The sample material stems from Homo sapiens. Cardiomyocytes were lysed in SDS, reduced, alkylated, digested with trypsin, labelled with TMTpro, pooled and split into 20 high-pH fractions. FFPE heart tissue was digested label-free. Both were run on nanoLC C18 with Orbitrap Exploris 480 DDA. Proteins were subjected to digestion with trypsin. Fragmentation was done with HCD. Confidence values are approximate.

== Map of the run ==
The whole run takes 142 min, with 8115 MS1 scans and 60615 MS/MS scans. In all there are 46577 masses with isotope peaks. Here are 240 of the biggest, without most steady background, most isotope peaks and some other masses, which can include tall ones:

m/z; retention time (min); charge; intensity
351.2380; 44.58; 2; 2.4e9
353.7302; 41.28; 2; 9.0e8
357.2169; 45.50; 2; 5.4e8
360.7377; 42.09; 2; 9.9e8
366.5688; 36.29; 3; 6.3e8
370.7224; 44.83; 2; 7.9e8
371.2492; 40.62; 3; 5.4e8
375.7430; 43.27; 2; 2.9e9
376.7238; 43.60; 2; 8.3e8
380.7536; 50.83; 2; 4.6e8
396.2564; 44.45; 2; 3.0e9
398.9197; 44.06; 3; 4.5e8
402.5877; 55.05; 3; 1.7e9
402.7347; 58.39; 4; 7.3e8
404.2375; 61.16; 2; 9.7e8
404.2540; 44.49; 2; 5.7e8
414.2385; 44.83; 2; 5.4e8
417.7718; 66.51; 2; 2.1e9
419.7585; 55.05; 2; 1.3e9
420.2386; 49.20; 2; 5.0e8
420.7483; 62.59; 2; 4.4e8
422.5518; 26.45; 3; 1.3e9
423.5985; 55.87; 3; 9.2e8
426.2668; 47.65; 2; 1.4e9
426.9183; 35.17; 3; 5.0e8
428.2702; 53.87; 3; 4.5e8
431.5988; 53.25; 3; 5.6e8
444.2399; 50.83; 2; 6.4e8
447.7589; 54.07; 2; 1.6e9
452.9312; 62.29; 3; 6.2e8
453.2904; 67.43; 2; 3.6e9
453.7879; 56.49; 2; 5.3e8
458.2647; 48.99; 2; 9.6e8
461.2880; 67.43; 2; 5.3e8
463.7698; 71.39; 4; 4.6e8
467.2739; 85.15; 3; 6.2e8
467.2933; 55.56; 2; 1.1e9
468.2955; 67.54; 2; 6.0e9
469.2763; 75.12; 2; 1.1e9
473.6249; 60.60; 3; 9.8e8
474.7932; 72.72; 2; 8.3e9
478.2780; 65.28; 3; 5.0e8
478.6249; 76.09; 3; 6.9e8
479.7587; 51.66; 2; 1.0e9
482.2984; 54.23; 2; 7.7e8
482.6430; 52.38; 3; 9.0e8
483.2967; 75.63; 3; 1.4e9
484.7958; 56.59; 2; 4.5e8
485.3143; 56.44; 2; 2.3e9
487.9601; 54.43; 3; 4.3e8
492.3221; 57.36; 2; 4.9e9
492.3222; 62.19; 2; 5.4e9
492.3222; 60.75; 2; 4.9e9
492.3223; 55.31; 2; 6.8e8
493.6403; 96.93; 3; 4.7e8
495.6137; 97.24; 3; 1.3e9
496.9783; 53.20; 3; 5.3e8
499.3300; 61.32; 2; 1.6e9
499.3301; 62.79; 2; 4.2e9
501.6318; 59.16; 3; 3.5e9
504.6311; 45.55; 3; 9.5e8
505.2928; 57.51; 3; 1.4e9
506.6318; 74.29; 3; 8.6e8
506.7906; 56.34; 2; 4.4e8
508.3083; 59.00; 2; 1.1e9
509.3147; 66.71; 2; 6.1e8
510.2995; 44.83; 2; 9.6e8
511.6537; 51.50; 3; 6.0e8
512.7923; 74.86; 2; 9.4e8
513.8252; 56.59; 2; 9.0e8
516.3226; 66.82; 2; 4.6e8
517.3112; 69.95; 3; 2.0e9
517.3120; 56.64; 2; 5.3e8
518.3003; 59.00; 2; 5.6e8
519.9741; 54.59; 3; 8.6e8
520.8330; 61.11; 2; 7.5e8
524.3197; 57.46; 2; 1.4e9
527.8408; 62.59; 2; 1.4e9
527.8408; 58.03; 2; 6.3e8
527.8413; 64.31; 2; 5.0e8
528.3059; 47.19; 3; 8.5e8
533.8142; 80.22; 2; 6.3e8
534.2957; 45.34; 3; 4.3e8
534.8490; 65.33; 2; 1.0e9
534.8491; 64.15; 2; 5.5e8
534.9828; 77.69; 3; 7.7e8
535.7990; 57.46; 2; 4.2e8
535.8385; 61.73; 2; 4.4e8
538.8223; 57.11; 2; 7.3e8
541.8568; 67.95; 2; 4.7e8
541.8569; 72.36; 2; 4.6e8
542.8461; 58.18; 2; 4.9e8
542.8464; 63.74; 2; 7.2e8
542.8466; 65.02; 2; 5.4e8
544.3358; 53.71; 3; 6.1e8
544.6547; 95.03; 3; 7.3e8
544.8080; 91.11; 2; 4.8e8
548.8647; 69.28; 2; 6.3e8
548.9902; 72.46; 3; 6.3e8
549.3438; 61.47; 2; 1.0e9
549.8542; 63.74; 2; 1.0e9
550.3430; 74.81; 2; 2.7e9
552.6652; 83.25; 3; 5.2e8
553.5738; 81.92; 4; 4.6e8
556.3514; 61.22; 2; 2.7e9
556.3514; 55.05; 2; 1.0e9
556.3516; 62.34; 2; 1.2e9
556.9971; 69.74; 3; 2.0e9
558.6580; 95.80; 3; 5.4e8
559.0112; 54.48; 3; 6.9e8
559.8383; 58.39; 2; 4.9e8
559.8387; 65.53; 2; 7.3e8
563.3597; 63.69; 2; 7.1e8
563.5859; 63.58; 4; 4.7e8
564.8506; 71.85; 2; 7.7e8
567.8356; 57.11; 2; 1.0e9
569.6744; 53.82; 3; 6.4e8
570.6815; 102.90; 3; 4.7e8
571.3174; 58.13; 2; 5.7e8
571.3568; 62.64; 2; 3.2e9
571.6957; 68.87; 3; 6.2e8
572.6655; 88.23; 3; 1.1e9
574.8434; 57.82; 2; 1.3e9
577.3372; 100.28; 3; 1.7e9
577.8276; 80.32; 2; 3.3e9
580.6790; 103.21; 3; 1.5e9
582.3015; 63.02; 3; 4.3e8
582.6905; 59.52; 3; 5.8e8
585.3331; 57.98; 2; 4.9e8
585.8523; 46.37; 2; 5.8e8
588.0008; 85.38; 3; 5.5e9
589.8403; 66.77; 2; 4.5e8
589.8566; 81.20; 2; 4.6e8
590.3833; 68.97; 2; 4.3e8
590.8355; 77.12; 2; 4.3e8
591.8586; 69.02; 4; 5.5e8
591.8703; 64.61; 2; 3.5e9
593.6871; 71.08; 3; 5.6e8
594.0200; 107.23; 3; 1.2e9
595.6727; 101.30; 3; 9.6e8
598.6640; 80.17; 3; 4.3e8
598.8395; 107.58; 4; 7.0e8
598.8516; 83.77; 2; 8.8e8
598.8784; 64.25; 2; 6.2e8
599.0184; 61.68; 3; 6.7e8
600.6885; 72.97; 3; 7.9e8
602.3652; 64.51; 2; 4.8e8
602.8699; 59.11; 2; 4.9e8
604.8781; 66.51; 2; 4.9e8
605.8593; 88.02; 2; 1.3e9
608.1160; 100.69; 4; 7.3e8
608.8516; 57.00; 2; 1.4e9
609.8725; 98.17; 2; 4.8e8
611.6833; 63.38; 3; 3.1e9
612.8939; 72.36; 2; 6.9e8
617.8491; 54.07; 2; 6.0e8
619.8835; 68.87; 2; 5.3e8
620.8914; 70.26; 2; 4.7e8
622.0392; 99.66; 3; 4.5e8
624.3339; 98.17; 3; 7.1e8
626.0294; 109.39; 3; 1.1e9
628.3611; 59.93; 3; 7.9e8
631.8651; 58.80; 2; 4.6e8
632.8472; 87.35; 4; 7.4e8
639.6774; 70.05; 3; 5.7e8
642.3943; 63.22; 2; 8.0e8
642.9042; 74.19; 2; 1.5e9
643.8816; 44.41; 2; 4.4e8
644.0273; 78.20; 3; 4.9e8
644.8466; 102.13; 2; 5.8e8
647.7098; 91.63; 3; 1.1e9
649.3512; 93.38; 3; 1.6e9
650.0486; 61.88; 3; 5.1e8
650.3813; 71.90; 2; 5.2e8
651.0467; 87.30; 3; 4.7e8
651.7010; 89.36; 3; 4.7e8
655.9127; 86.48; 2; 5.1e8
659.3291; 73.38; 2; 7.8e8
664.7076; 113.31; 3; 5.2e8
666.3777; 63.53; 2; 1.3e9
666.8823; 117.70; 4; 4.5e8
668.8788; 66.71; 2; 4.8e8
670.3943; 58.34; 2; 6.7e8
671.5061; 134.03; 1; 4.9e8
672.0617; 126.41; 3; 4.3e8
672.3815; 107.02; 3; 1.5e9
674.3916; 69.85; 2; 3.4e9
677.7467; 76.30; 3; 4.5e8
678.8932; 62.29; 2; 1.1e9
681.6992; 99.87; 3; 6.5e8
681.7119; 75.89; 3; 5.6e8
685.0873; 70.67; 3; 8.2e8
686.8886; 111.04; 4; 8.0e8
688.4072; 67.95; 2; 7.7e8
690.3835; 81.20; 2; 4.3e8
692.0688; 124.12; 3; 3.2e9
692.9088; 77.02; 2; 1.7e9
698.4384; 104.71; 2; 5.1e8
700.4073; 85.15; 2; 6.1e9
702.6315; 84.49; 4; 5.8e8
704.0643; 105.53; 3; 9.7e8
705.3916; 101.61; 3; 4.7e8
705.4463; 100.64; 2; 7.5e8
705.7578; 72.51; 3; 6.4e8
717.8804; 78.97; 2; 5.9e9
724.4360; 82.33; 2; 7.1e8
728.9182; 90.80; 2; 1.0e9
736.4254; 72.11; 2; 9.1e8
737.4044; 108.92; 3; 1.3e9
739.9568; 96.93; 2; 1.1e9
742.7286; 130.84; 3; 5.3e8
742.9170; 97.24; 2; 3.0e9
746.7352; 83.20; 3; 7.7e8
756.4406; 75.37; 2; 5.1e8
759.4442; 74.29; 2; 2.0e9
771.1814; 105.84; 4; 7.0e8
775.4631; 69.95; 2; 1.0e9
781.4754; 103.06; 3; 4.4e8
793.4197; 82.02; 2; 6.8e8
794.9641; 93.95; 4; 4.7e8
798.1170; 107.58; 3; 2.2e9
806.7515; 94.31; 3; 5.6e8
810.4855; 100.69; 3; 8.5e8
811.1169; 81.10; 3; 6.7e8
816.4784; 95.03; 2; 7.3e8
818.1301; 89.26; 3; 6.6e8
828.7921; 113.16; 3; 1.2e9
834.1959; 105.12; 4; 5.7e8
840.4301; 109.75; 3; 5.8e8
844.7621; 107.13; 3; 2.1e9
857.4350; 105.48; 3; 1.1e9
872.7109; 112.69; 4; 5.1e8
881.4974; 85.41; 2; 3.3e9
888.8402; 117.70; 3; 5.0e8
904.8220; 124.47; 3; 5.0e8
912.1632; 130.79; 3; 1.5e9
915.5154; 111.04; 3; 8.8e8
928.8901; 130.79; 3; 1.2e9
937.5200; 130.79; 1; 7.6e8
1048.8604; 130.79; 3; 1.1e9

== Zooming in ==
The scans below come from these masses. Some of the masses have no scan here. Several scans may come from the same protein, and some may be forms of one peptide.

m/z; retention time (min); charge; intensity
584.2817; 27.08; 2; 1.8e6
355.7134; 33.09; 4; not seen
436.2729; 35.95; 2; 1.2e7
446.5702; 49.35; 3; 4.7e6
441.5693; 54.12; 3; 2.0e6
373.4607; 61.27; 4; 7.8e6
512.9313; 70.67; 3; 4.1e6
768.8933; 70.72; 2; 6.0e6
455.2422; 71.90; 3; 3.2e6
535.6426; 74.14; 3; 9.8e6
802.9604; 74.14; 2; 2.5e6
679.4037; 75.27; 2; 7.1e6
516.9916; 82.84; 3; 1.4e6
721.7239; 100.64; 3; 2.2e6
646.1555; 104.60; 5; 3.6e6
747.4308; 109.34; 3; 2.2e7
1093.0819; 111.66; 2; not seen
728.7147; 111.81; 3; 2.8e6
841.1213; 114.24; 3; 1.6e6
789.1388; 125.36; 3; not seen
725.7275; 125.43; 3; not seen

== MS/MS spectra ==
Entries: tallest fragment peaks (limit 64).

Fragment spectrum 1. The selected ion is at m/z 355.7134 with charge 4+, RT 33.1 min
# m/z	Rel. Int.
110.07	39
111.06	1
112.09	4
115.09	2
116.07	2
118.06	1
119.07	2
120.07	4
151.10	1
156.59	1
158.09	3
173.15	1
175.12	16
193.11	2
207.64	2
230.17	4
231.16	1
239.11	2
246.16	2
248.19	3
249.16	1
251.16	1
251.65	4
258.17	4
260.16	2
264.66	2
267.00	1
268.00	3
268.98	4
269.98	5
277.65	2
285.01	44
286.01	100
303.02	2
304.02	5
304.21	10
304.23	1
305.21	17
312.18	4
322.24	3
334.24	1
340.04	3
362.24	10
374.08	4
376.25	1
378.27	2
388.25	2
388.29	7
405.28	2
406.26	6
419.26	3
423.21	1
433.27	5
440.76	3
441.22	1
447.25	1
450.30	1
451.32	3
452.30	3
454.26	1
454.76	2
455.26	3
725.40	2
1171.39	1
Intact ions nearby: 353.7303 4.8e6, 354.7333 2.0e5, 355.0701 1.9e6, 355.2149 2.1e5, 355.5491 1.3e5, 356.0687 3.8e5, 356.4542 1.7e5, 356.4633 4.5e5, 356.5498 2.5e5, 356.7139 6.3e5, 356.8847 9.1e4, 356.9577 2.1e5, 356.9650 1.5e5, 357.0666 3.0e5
Rank 1: [TMTpro]-GANK[TMTpro]EHR [very high, 99%]
Peaks accounted for:
110.07: imm. H
112.09: imm. R-NH3
156.59: y2++
158.09: y1-NH3
175.12: y1
305.21: whole tag
312.18: y2
334.24: a1
362.24: b1
405.28: a2
423.21: y3-H2O
433.27: b2
441.22: y3

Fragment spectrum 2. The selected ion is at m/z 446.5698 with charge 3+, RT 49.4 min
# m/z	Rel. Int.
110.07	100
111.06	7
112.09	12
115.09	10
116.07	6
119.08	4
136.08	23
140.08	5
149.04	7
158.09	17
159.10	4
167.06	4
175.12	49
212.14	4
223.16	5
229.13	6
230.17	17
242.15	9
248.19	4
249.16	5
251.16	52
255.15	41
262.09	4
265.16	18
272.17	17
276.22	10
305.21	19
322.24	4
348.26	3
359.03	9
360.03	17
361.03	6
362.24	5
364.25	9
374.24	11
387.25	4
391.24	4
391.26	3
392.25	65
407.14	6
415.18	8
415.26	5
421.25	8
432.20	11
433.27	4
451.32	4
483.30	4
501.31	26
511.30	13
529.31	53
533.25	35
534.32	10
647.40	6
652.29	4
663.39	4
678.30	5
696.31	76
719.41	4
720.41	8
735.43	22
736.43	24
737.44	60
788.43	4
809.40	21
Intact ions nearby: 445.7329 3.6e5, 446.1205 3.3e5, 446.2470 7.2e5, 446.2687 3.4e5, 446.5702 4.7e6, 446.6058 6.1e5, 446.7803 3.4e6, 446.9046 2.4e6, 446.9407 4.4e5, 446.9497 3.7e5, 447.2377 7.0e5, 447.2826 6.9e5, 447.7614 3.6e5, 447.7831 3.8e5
Rank 1: [TMTpro]-SHIYTC[Carbamidomethyl]PR [very high, 99%]
Peaks accounted for:
110.07: imm. H
112.09: imm. R-NH3
136.08: imm. Y
158.09: y1-NH3
175.12: y1
255.15: y2-NH3
262.09: internal TC[Carbamidomethyl]
265.16: b2++
272.17: y2
305.21: whole tag
364.25: a1
392.25: b1
415.18: y3-NH3
432.20: y3
501.31: a2
511.30: b2-H2O
529.31: b2
533.25: y4
678.30: y5-H2O
696.31: y5
809.40: y6

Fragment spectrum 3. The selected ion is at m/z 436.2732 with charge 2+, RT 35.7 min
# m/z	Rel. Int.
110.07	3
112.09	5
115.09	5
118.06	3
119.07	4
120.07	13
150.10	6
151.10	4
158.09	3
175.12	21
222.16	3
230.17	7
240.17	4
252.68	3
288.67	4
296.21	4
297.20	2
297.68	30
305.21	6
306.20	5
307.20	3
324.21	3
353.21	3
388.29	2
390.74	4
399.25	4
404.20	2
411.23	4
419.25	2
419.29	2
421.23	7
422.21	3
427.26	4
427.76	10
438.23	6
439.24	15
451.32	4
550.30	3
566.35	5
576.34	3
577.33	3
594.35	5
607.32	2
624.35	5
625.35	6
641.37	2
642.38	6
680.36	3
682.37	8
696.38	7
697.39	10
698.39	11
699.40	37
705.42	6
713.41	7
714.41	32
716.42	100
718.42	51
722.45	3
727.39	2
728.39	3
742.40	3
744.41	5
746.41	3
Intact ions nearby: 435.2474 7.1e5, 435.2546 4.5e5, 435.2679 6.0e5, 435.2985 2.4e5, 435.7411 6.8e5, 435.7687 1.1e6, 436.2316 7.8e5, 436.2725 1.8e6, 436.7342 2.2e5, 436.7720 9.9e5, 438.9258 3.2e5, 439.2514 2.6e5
Rank 1: unidentified

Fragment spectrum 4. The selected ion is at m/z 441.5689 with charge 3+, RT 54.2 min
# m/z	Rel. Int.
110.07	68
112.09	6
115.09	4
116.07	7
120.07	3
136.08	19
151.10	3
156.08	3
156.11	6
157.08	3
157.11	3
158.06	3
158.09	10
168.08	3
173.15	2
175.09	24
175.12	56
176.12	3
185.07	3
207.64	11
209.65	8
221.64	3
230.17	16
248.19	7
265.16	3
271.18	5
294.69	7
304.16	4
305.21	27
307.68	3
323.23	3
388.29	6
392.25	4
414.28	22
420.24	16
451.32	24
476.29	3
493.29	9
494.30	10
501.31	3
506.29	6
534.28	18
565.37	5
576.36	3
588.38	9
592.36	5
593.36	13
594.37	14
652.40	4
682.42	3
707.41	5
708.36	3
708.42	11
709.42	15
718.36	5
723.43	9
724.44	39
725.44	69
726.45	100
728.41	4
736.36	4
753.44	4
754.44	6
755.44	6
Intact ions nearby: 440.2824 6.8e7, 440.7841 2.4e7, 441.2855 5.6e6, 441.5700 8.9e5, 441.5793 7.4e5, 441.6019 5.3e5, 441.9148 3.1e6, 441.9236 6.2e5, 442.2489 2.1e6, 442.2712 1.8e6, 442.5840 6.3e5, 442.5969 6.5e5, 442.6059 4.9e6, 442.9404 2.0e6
Rank 1: [TMTpro]-HYGC[Carbamidomethyl]NIVR [high, 85%] or anything else [very low, 15%]
Peaks accounted for:
110.07: imm. H
112.09: imm. R-NH3
136.08: imm. Y
157.11: y1-H2O
158.09: y1-NH3
175.12: y1
221.64: b1++
305.21: whole tag
414.28: a1
501.31: y4
718.36: y6

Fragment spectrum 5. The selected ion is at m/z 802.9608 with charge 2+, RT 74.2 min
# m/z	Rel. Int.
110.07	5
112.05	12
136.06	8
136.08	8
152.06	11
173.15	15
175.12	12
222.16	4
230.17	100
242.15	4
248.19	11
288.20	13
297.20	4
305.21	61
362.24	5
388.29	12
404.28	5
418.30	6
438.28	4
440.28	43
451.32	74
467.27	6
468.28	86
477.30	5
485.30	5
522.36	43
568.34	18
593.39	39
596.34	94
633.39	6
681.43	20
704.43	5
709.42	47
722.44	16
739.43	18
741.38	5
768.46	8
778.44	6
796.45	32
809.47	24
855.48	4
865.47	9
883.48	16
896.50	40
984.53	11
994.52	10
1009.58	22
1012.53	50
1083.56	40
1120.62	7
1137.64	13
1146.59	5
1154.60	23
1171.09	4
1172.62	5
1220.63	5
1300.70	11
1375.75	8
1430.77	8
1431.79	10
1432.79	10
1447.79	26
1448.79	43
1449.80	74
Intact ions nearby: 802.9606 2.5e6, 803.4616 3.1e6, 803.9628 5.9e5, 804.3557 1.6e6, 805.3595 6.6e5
Rank 1: [TMTpro]-YQLSSEAAK[TMTpro] [very high, 99%]
Peaks accounted for:
136.08: imm. Y
242.15: internal QL
305.21: whole tag
440.28: a1
451.32: y1
468.28: b1
522.36: y2
568.34: a2
593.39: y3
596.34: b2
681.43: a3
704.43: y4-H2O
709.42: b3
722.44: y4
768.46: a4
778.44: b4-H2O
796.45: b4
809.47: y5
865.47: b5-H2O
883.48: b5
896.50: y6
984.53: a6
994.52: b6-H2O
1009.58: y7
1012.53: b6
1083.56: b7
1120.62: y8-NH3
1137.64: y8
1154.60: b8

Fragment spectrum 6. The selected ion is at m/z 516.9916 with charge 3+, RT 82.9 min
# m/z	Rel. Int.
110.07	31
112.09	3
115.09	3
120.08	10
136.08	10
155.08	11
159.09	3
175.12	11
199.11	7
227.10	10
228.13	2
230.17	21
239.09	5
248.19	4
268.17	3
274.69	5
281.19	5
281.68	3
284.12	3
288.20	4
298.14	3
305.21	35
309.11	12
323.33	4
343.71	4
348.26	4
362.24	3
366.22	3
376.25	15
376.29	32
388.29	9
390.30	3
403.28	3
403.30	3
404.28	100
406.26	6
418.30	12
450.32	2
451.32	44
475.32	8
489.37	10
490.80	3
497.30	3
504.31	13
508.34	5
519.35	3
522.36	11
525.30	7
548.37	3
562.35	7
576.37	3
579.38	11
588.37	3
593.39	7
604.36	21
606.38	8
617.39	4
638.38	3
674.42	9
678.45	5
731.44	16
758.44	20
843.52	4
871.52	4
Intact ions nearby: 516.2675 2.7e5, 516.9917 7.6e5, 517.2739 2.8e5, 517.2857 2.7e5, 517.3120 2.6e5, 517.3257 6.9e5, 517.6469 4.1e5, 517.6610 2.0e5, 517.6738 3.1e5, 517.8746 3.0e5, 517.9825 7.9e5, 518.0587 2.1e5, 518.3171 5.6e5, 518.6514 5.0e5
Rank 1: [TMTpro]-AVEPGLVQK[TMTpro] [very high, 99%]
Peaks accounted for:
268.17: internal PGL
281.68: y2-NH3++
284.12: internal EPG
305.21: whole tag
348.26: a1
376.25: b1
451.32: y1
475.32: b2
562.35: y2-NH3
576.37: a3
579.38: y2
604.36: b3
678.45: y3
758.44: b5
843.52: a6
871.52: b6

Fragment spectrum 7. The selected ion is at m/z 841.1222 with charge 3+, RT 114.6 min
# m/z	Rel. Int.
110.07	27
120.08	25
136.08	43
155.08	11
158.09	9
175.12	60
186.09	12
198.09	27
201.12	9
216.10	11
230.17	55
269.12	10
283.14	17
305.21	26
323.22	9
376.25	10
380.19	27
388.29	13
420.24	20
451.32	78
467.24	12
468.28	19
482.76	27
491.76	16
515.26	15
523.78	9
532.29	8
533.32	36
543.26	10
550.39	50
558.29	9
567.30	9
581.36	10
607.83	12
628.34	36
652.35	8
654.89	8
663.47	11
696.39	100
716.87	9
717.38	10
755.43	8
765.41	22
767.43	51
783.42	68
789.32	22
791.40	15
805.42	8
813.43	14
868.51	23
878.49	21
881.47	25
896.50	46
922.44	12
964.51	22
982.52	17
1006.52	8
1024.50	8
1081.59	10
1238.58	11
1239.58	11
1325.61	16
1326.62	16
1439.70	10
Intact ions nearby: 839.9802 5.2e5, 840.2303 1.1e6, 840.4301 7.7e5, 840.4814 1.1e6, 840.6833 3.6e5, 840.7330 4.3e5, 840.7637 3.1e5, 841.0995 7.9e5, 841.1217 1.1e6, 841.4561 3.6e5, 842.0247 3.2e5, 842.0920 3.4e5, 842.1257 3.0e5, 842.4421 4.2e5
Rank 1: [TMTpro]-YLDSIPPGQYMDSSLVK[TMTpro] [very high, 99%]
Peaks accounted for:
136.08: imm. Y
283.14: internal PGQ
305.21: whole tag
380.19: internal PPGQ
451.32: y1
468.28: b1
543.26: internal PPGQY
550.39: y2
581.36: b2
663.47: y3
696.39: b3
755.43: a4
765.41: b4-H2O
783.42: b4
813.43: y12++
868.51: a5
878.49: b5-H2O
896.50: b5
Apparently also in the isolation window: [TMTpro]-DLYANTVLSGGTTMYPGIADR/3 at m/z 840.43, with y1 175.12, b2 533.32, y6 628.34, b4 767.43, y7 791.40, b5 881.47, y8 922.44, b6 982.52, b7 1081.59, y12 1238.58, y13 1325.61

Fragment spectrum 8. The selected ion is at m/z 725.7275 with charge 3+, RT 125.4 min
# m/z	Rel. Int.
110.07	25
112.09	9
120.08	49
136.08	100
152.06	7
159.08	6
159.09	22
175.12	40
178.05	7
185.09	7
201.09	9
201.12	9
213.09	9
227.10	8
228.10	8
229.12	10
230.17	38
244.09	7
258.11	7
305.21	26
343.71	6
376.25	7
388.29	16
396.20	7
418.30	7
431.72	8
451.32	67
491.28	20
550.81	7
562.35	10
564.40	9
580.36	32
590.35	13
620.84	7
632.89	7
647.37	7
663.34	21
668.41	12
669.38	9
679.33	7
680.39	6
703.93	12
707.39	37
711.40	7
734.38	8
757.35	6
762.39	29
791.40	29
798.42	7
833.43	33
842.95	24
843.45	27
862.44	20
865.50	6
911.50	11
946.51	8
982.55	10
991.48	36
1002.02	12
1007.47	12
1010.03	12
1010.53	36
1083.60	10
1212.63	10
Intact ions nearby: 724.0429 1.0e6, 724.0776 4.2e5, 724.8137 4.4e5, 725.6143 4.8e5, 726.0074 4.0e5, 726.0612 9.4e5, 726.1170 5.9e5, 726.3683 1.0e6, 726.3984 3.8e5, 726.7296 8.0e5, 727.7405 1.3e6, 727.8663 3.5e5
Rank 1: [TMTpro]-ADVGDALETALEQLNRR [very high, 99%]
Peaks accounted for:
112.09: imm. R-NH3
175.12: y1
244.09: internal GDA
305.21: whole tag
343.71: y5++
376.25: b1
491.28: b2
550.81: y9++
562.35: a3
590.35: b3
647.37: b4
669.38: y5-NH3
707.39: y12++
762.39: b5
798.42: y6-NH3
833.43: b6
842.95: y15++
843.45: y15++ isotope
911.50: y7-NH3
946.51: b7
982.55: y8-NH3
1083.60: y9-NH3
1212.63: y10-NH3

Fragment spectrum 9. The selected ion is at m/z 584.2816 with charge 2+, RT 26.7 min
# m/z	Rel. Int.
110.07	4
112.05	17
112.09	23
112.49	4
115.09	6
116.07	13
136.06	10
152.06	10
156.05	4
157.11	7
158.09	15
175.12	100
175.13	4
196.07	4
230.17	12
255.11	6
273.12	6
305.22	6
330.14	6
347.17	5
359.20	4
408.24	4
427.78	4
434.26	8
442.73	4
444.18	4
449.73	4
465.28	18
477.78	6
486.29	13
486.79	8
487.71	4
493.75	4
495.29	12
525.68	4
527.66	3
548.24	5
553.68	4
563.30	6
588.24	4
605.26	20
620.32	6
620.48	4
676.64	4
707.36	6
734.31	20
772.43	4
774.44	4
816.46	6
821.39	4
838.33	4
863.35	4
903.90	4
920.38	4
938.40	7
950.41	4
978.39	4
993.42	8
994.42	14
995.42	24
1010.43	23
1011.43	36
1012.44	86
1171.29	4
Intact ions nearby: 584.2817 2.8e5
Rank 1: [TMTpro]-EEGSNGDR [very high, 99%]
Peaks accounted for:
112.09: imm. R-NH3
157.11: y1-H2O
158.09: y1-NH3
175.12: y1
273.12: y2-NH3
305.22: whole tag
330.14: y3-NH3
347.17: y3
434.26: b1
444.18: y4-NH3
548.24: y5
563.30: b2
588.24: y6-NH3
605.26: y6
620.32: b3
707.36: b4
734.31: y7
821.39: b5

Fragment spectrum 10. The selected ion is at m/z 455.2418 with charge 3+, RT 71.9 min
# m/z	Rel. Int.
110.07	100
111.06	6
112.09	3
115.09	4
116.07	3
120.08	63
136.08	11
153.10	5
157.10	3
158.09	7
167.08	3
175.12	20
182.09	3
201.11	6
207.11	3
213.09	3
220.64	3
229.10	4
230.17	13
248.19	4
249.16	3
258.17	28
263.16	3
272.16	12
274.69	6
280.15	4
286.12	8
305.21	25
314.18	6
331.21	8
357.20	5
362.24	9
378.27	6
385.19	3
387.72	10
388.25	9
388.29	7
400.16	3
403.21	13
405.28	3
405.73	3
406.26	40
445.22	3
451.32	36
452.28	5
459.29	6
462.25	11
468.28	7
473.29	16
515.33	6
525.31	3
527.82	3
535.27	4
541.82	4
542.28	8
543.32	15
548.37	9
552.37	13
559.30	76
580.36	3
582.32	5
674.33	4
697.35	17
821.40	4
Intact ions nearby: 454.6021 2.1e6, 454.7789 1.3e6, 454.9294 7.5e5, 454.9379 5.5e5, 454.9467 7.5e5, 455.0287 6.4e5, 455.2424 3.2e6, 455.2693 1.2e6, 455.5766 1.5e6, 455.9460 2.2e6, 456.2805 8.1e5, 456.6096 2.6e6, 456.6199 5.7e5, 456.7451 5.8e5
Rank 1: [TMTpro]-THFDPMGVR [very high, 99%]
Peaks accounted for:
110.07: imm. H
112.09: imm. R-NH3
120.08: imm. F
157.10: internal GV
158.09: y1-NH3
175.12: y1
201.11: internal PM-CO
213.09: internal DP
229.10: internal PM
263.16: b2-H2O++
272.16: b2++
280.15: y5++
286.12: internal PMG
305.21: whole tag
314.18: y3-NH3
331.21: y3
378.27: a1
385.19: internal PMGV
400.16: internal HFD
403.21: b4++
406.26: b1
445.22: y4-NH3
462.25: y4
515.33: a2
525.31: b2-H2O
542.28: y5-NH3
543.32: b2
559.30: y5
674.33: y6
821.40: y7

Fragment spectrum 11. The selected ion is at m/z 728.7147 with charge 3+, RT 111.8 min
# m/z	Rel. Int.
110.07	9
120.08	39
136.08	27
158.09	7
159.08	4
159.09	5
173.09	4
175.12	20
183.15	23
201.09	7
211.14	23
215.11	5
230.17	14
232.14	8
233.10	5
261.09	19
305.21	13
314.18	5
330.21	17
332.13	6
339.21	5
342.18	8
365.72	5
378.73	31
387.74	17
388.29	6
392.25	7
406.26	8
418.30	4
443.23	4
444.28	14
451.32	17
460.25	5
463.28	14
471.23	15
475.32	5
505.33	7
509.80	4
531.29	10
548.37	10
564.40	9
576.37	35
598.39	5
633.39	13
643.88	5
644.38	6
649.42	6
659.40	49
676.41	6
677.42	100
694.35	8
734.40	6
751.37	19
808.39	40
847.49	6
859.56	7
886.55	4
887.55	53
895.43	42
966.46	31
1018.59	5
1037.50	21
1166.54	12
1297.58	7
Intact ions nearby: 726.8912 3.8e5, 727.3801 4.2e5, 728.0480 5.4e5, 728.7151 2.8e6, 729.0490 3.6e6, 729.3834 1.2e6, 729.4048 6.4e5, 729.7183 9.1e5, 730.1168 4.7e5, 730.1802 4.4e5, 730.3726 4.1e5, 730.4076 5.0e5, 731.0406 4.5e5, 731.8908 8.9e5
Rank 1: [TMTpro]-TGLTPLMEAASGGYAEVGR [very high, 99%]
Peaks accounted for:
136.08: imm. Y
158.09: y1-NH3
159.08: internal AS
173.09: internal EA-CO
175.12: y1
183.15: internal PL-CO
201.09: internal EA
211.14: internal PL
215.11: y2-NH3
232.14: y2
233.10: internal ME-CO
261.09: internal ME
305.21: whole tag
314.18: y3-NH3
332.13: internal MEA
342.18: internal PLM
406.26: b1
443.23: internal TPLM
460.25: y4
463.28: b2
471.23: internal PLME
531.29: y5
548.37: a3
576.37: b3
649.42: a4
659.40: b4-H2O
677.42: b4
694.35: y6
751.37: y7
808.39: y8
859.56: a6
887.55: b6
895.43: y9
966.46: y10
1018.59: b7
1037.50: y11
1166.54: y12
1297.58: y13

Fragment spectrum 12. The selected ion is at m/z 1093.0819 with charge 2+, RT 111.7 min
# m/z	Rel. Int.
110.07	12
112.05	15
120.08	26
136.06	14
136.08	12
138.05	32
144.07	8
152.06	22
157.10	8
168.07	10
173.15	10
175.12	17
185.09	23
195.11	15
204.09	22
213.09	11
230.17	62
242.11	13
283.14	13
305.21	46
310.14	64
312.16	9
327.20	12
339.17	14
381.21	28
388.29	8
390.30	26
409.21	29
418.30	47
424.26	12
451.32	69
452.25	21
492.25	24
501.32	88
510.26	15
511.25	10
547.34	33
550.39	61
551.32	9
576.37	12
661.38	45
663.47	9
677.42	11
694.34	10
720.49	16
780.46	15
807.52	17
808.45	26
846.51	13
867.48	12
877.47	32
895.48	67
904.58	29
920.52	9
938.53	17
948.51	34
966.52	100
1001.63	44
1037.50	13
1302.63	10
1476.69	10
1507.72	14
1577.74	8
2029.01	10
Rank 1: [TMTpro]-TGLTPLMEAASGGYAEVGR picked at isotope +1 [moderate, 65%] or anything else [very low, 35%]
Peaks accounted for:
136.08: imm. Y
175.12: y1
305.21: whole tag
576.37: b3
677.42: b4
1037.50: y11
1507.72: y15

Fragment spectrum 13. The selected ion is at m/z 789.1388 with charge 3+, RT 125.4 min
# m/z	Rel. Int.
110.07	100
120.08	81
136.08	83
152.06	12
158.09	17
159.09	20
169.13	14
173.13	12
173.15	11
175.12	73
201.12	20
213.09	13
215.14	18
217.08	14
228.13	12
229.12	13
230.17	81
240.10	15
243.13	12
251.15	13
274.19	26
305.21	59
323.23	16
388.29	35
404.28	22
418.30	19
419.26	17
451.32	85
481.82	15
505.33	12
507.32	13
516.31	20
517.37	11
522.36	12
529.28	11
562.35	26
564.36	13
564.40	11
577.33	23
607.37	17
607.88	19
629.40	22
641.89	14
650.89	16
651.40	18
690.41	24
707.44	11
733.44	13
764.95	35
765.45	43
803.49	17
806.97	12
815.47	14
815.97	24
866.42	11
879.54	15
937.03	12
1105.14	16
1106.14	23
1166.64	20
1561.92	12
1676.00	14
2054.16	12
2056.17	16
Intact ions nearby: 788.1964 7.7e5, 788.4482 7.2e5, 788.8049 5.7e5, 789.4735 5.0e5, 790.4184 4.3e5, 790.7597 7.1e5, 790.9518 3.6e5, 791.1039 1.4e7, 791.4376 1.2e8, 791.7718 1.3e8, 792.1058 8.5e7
Rank 1: [TMTpro]-NASILLEELDLEK[TMTpro]LR picked at isotope +1 [moderate, 65%] or anything else [very low, 35%]
Peaks accounted for:
158.09: y1-NH3
175.12: y1
305.21: whole tag
419.26: b1
481.82: y5++
577.33: b3
651.40: y8-H2O++
690.41: b4
803.49: b5
1561.92: y10

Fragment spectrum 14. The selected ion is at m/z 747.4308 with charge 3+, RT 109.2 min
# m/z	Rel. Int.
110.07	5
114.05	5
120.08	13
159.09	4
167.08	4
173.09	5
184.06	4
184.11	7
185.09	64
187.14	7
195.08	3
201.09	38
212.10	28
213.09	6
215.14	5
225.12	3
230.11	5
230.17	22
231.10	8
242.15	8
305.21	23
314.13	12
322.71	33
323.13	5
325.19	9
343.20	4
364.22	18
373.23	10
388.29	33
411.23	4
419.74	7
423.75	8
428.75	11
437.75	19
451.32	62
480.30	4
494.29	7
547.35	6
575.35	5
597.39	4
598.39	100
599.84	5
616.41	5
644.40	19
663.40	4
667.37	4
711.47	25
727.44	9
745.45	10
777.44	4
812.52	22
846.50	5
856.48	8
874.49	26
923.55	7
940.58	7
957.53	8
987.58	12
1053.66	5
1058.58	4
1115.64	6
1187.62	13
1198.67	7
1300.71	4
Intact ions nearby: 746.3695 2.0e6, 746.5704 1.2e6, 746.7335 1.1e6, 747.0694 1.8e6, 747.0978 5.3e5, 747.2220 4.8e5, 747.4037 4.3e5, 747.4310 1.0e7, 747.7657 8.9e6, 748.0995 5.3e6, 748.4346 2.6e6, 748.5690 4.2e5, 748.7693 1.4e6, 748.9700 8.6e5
Rank 1: [Acetyl]-AAEPNK[TMTpro]TEIQTLFK[TMTpro] [very high, 99%]
Peaks accounted for:
114.05: b1
120.08: imm. F
167.08: b2-H2O
173.09: internal AE-CO
184.11: internal PN-CO
185.09: b2
187.14: internal TL-CO
201.09: internal AE
212.10: internal PN
213.09: internal TE-H2O
215.14: internal TL
230.11: internal QT
231.10: internal TE
242.15: internal IQ
305.21: whole tag
314.13: b3
325.19: internal IQT-H2O
343.20: internal IQT
451.32: y1
547.35: internal NK[TMTpro]
598.39: y2
644.40: internal PNK[TMTpro]
663.40: internal K[TMTpro]TE
711.47: y3
745.45: internal PNK[TMTpro]T
777.44: internal NK[TMTpro]TE
812.52: y4
874.49: internal PNK[TMTpro]TE
923.55: y5-NH3
940.58: y5
957.53: b6
987.58: internal PNK[TMTpro]TEI
1053.66: y6
1058.58: b7
1187.62: b8
1300.71: b9

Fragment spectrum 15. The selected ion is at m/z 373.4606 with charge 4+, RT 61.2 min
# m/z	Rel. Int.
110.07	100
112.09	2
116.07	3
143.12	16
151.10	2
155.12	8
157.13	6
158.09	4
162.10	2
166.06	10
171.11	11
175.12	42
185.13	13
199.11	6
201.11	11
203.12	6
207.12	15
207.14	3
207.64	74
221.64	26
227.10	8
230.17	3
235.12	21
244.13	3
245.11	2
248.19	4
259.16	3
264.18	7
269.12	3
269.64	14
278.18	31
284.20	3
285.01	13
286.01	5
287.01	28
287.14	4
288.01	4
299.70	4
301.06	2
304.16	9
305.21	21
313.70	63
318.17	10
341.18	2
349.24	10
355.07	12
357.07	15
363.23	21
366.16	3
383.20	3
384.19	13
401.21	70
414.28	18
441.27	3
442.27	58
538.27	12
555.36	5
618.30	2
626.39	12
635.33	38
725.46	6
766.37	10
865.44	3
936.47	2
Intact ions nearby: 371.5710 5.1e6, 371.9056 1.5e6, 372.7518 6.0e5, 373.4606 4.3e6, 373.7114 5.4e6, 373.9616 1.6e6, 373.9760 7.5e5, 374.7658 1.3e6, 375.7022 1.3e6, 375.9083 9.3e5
Rank 1: [TMTpro]-HLAVMPHPER [very high, 99%]
Peaks accounted for:
110.07: imm. H
112.09: imm. R-NH3
143.12: internal AV-CO
157.13: internal LA-CO
158.09: y1-NH3
171.11: internal AV
175.12: y1
185.13: internal LA
199.11: internal PE-CO
201.11: y3++
207.12: internal PH-CO
221.64: b1++
227.10: internal PE
235.12: internal PH
269.64: y4++
278.18: b2++
284.20: internal LAV
287.14: y2-NH3
304.16: y2
305.21: whole tag
313.70: b3++
318.17: y5++
363.23: b4++
366.16: internal MPH
383.20: y3-H2O
384.19: y3-NH3
401.21: y3
414.28: a1
442.27: b1
538.27: y4
555.36: b2
618.30: y5-NH3
626.39: b3
635.33: y5
725.46: b4
766.37: y6
865.44: y7
936.47: y8

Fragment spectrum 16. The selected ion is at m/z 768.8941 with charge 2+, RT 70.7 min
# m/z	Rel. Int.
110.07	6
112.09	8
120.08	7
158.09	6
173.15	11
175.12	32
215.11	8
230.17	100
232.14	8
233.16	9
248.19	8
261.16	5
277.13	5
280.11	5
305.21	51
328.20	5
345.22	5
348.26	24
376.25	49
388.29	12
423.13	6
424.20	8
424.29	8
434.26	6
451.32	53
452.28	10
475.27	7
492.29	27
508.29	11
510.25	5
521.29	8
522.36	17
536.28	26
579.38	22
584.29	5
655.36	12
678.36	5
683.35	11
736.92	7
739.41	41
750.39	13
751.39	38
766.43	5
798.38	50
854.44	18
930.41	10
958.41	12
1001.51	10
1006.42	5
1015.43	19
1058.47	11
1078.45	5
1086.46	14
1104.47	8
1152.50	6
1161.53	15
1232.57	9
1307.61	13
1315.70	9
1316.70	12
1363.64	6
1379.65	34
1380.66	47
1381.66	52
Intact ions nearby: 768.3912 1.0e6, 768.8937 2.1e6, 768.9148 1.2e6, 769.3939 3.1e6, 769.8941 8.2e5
Rank 1: [TMTpro]-AC[Carbamidomethyl]FDC[Carbamidomethyl]GAK[TMTpro] [very high, 99%]
Peaks accounted for:
120.08: imm. F
305.21: whole tag
348.26: a1
376.25: b1
423.13: internal C[Carbamidomethyl]FD
451.32: y1
508.29: a2
522.36: y2
536.28: b2
579.38: y3
655.36: a3
683.35: b3
739.41: y4
798.38: b4
854.44: y5
930.41: a5
958.41: b5
1001.51: y6
1015.43: b6
1058.47: a7
1086.46: b7
1161.53: y7

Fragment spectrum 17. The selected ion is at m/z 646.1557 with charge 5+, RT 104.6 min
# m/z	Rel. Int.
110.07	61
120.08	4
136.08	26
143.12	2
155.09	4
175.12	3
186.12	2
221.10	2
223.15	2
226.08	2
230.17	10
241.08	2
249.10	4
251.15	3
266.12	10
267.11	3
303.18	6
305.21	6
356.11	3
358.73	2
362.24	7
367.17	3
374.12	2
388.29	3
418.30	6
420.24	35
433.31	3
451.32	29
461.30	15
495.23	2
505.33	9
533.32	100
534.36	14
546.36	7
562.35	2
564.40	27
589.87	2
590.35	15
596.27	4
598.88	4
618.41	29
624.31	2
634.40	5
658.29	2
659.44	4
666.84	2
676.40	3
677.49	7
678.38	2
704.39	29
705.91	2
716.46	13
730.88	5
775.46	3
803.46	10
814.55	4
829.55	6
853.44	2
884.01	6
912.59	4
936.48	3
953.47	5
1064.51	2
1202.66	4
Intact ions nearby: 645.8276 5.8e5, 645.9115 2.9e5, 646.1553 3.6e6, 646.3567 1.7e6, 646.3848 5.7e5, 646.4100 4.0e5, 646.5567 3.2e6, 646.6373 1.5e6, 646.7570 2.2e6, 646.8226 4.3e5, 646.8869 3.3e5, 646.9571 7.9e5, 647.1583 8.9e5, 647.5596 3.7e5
Rank 1: [TMTpro]-GVENVYTQHQPFLHETLDHLIK[TMTpro] [very high, 99%]
Peaks accounted for:
110.07: imm. H
120.08: imm. F
136.08: imm. Y
223.15: internal LH-CO
249.10: internal HE-H2O
251.15: internal LH
266.12: internal QH
267.11: internal HE
305.21: whole tag
362.24: b1
367.17: internal TQH
433.31: a2
451.32: y1
461.30: b2
495.23: internal TQHQ
562.35: a3
564.40: y2
590.35: b3
624.31: internal PFLHE
666.84: b9++
676.40: a4
677.49: y3
704.39: b4
730.88: b10++
775.46: a5
803.46: b5
814.55: y4
884.01: y12++

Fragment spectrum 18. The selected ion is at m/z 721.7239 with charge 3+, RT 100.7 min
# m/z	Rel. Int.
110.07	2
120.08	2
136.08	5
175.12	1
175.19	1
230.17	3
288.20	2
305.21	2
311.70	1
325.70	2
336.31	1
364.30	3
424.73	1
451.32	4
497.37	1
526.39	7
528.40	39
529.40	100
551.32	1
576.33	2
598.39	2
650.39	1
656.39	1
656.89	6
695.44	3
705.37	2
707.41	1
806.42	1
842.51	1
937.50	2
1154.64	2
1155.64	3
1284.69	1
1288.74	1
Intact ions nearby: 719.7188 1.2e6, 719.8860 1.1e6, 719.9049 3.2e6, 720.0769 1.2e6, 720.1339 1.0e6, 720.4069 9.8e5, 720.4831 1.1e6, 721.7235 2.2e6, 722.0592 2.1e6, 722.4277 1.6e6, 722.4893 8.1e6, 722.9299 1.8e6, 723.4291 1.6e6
Rank 1: [TMTpro]-AAEETTSNNVFPFK[TMTpro] [high, 90%]
Peaks accounted for:
120.08: imm. F
305.21: whole tag
451.32: y1
576.33: b3
598.39: y2
695.44: y3
705.37: b4
806.42: b5
842.51: y4

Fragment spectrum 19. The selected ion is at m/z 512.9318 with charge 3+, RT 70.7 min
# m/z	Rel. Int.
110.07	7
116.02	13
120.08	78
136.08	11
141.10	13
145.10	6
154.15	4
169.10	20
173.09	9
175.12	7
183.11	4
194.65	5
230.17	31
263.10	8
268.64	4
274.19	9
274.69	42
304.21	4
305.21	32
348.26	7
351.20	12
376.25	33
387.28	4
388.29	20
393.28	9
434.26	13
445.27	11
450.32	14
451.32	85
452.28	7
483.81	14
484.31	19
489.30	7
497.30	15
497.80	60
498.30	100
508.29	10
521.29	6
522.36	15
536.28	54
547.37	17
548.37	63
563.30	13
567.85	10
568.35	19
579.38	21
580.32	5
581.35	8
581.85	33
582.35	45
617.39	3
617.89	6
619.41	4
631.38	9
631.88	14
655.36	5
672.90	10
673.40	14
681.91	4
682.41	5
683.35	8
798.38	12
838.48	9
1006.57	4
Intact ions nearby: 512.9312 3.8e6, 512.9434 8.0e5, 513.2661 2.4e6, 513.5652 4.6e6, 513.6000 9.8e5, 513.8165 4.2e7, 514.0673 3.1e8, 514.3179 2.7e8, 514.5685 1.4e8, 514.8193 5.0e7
Same neutral mass as scan 16, in a different charge state and at about the same time. Recurring here: scan 16's b1, b2, b3, b4, y1, y2 and y3.
Rank 1: [TMTpro]-AC[Carbamidomethyl]FDC[Carbamidomethyl]GAK[TMTpro] [very high, 99%]
Peaks accounted for:
120.08: imm. F
305.21: whole tag
348.26: a1
376.25: b1
451.32: y1
508.29: a2
522.36: y2
536.28: b2
579.38: y3
655.36: a3
683.35: b3
798.38: b4

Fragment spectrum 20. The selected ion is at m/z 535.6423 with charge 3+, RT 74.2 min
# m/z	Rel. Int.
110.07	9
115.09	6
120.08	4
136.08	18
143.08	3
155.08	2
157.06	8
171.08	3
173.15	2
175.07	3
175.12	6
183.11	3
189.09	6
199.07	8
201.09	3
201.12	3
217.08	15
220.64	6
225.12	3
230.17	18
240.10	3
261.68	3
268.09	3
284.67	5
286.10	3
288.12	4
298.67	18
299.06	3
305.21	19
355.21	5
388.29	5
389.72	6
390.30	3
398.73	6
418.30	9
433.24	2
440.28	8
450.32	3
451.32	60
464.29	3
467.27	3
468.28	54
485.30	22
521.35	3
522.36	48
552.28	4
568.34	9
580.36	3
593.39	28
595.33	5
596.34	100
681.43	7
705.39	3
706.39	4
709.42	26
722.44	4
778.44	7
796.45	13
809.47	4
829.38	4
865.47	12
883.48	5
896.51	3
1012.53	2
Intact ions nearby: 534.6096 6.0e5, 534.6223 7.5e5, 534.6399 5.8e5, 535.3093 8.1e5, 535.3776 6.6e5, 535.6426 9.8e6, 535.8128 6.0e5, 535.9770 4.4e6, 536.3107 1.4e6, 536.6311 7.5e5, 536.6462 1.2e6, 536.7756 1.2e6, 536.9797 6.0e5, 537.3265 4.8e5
Same neutral mass as scan 5, at another charge and at about the same time. The peaks in common include scan 5's b5, b6, y1, y2, y3, y4, y5 and y6.
Rank 1: [TMTpro]-YQLSSEAAK[TMTpro] [very high, 99%]
Peaks accounted for:
115.09: internal AA-CO
136.08: imm. Y
143.08: internal AA
157.06: internal SS-H2O
175.07: internal SS
183.11: internal LS-H2O
189.09: internal SE-CO
199.07: internal SE-H2O
201.09: internal EA
201.12: internal LS
217.08: internal SE
261.68: y2++
288.12: internal SEA
305.21: whole tag
440.28: a1
451.32: y1
468.28: b1
522.36: y2
568.34: a2
593.39: y3
596.34: b2
681.43: a3
709.42: b3
722.44: y4
778.44: b4-H2O
796.45: b4
809.47: y5
865.47: b5-H2O
883.48: b5
896.51: y6
1012.53: b6

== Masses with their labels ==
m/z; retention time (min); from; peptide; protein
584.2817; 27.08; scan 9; [TMTpro]-EEGSNGDR; PFAS
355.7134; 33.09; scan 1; [TMTpro]-GANK[TMTpro]EHR; ANKRD17 (or a close relative)
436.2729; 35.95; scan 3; unlabelled; -
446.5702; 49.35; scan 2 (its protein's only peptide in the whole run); [TMTpro]-SHIYTC[Carbamidomethyl]PR; BTN2A1 (or a close relative) (rests on one peptide)
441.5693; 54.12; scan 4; [TMTpro]-HYGC[Carbamidomethyl]NIVR; TRMT1L
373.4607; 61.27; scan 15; [TMTpro]-HLAVMPHPER; PFAS
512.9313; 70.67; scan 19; [TMTpro]-AC[Carbamidomethyl]FDC[Carbamidomethyl]GAK[TMTpro]; ARFGAP2
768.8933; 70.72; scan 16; [TMTpro]-AC[Carbamidomethyl]FDC[Carbamidomethyl]GAK[TMTpro]; ARFGAP2
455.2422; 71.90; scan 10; [TMTpro]-THFDPMGVR; TRMT1L
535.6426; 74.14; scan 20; [TMTpro]-YQLSSEAAK[TMTpro]; VPS45
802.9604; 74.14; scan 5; [TMTpro]-YQLSSEAAK[TMTpro]; VPS45
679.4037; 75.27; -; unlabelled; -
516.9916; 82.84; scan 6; [TMTpro]-AVEPGLVQK[TMTpro]; CHPF2
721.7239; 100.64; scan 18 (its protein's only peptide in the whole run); [TMTpro]-AAEETTSNNVFPFK[TMTpro]; SH3BP2 (rests on one peptide)
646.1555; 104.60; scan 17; [TMTpro]-GVENVYTQHQPFLHETLDHLIK[TMTpro]; VPS45
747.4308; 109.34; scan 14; [Acetyl]-AAEPNK[TMTpro]TEIQTLFK[TMTpro]; ARFGAP2
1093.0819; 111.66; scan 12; [TMTpro]-TGLTPLMEAASGGYAEVGR picked at isotope +1 (uncertain); ANKRD17 (or a close relative), if the peptide is right
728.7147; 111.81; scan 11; [TMTpro]-TGLTPLMEAASGGYAEVGR; ANKRD17 (or a close relative)
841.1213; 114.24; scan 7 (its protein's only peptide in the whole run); [TMTpro]-YLDSIPPGQYMDSSLVK[TMTpro]; CDK1 (rests on one peptide)
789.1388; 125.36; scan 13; [TMTpro]-NASILLEELDLEK[TMTpro]LR picked at isotope +1 (uncertain); ANKRD17, if the peptide is right
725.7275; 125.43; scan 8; [TMTpro]-ADVGDALETALEQLNRR; CHPF2

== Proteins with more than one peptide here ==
- Scans 1 and 11: 2 peptides of Ankyrin repeat domain-containing protein 17 (ANKRD17, O75179). These scans cover residues 1173-1179 and 1284-1302 of its 2603 residues. Each could also come from a close relative. Scans 12 and 13 may belong here too.
- Scans 4 and 10: 2 peptides of tRNA (guanine(27)-N(2))-dimethyltransferase (TRMT1L, Q7Z2T5). These scans cover residues 416-423 and 668-676 of its 733 residues.
- Scans 5, 17 and 20: 2 peptides of Vacuolar protein sorting-associated protein 45 (VPS45, Q9NRW7). These scans cover residues 177-185 and 458-479 of its 570 residues.
- Scans 6 and 8: 2 peptides of Chondroitin sulfate glucuronyltransferase (CHPF2, Q9P2E5). These scans cover residues 401-417 and 719-727 of its 772 residues.
- Scans 9 and 15: 2 peptides of Phosphoribosylformylglycinamidine synthase (PFAS, O15067). These scans cover residues 1070-1077 and 1291-1300 of its 1338 residues.
- Scans 14, 16 and 19: 2 peptides of ADP-ribosylation factor GTPase-activating protein 2 (ARFGAP2, Q8N6H7). These scans cover residues 2-15 and 25-32 of its 521 residues.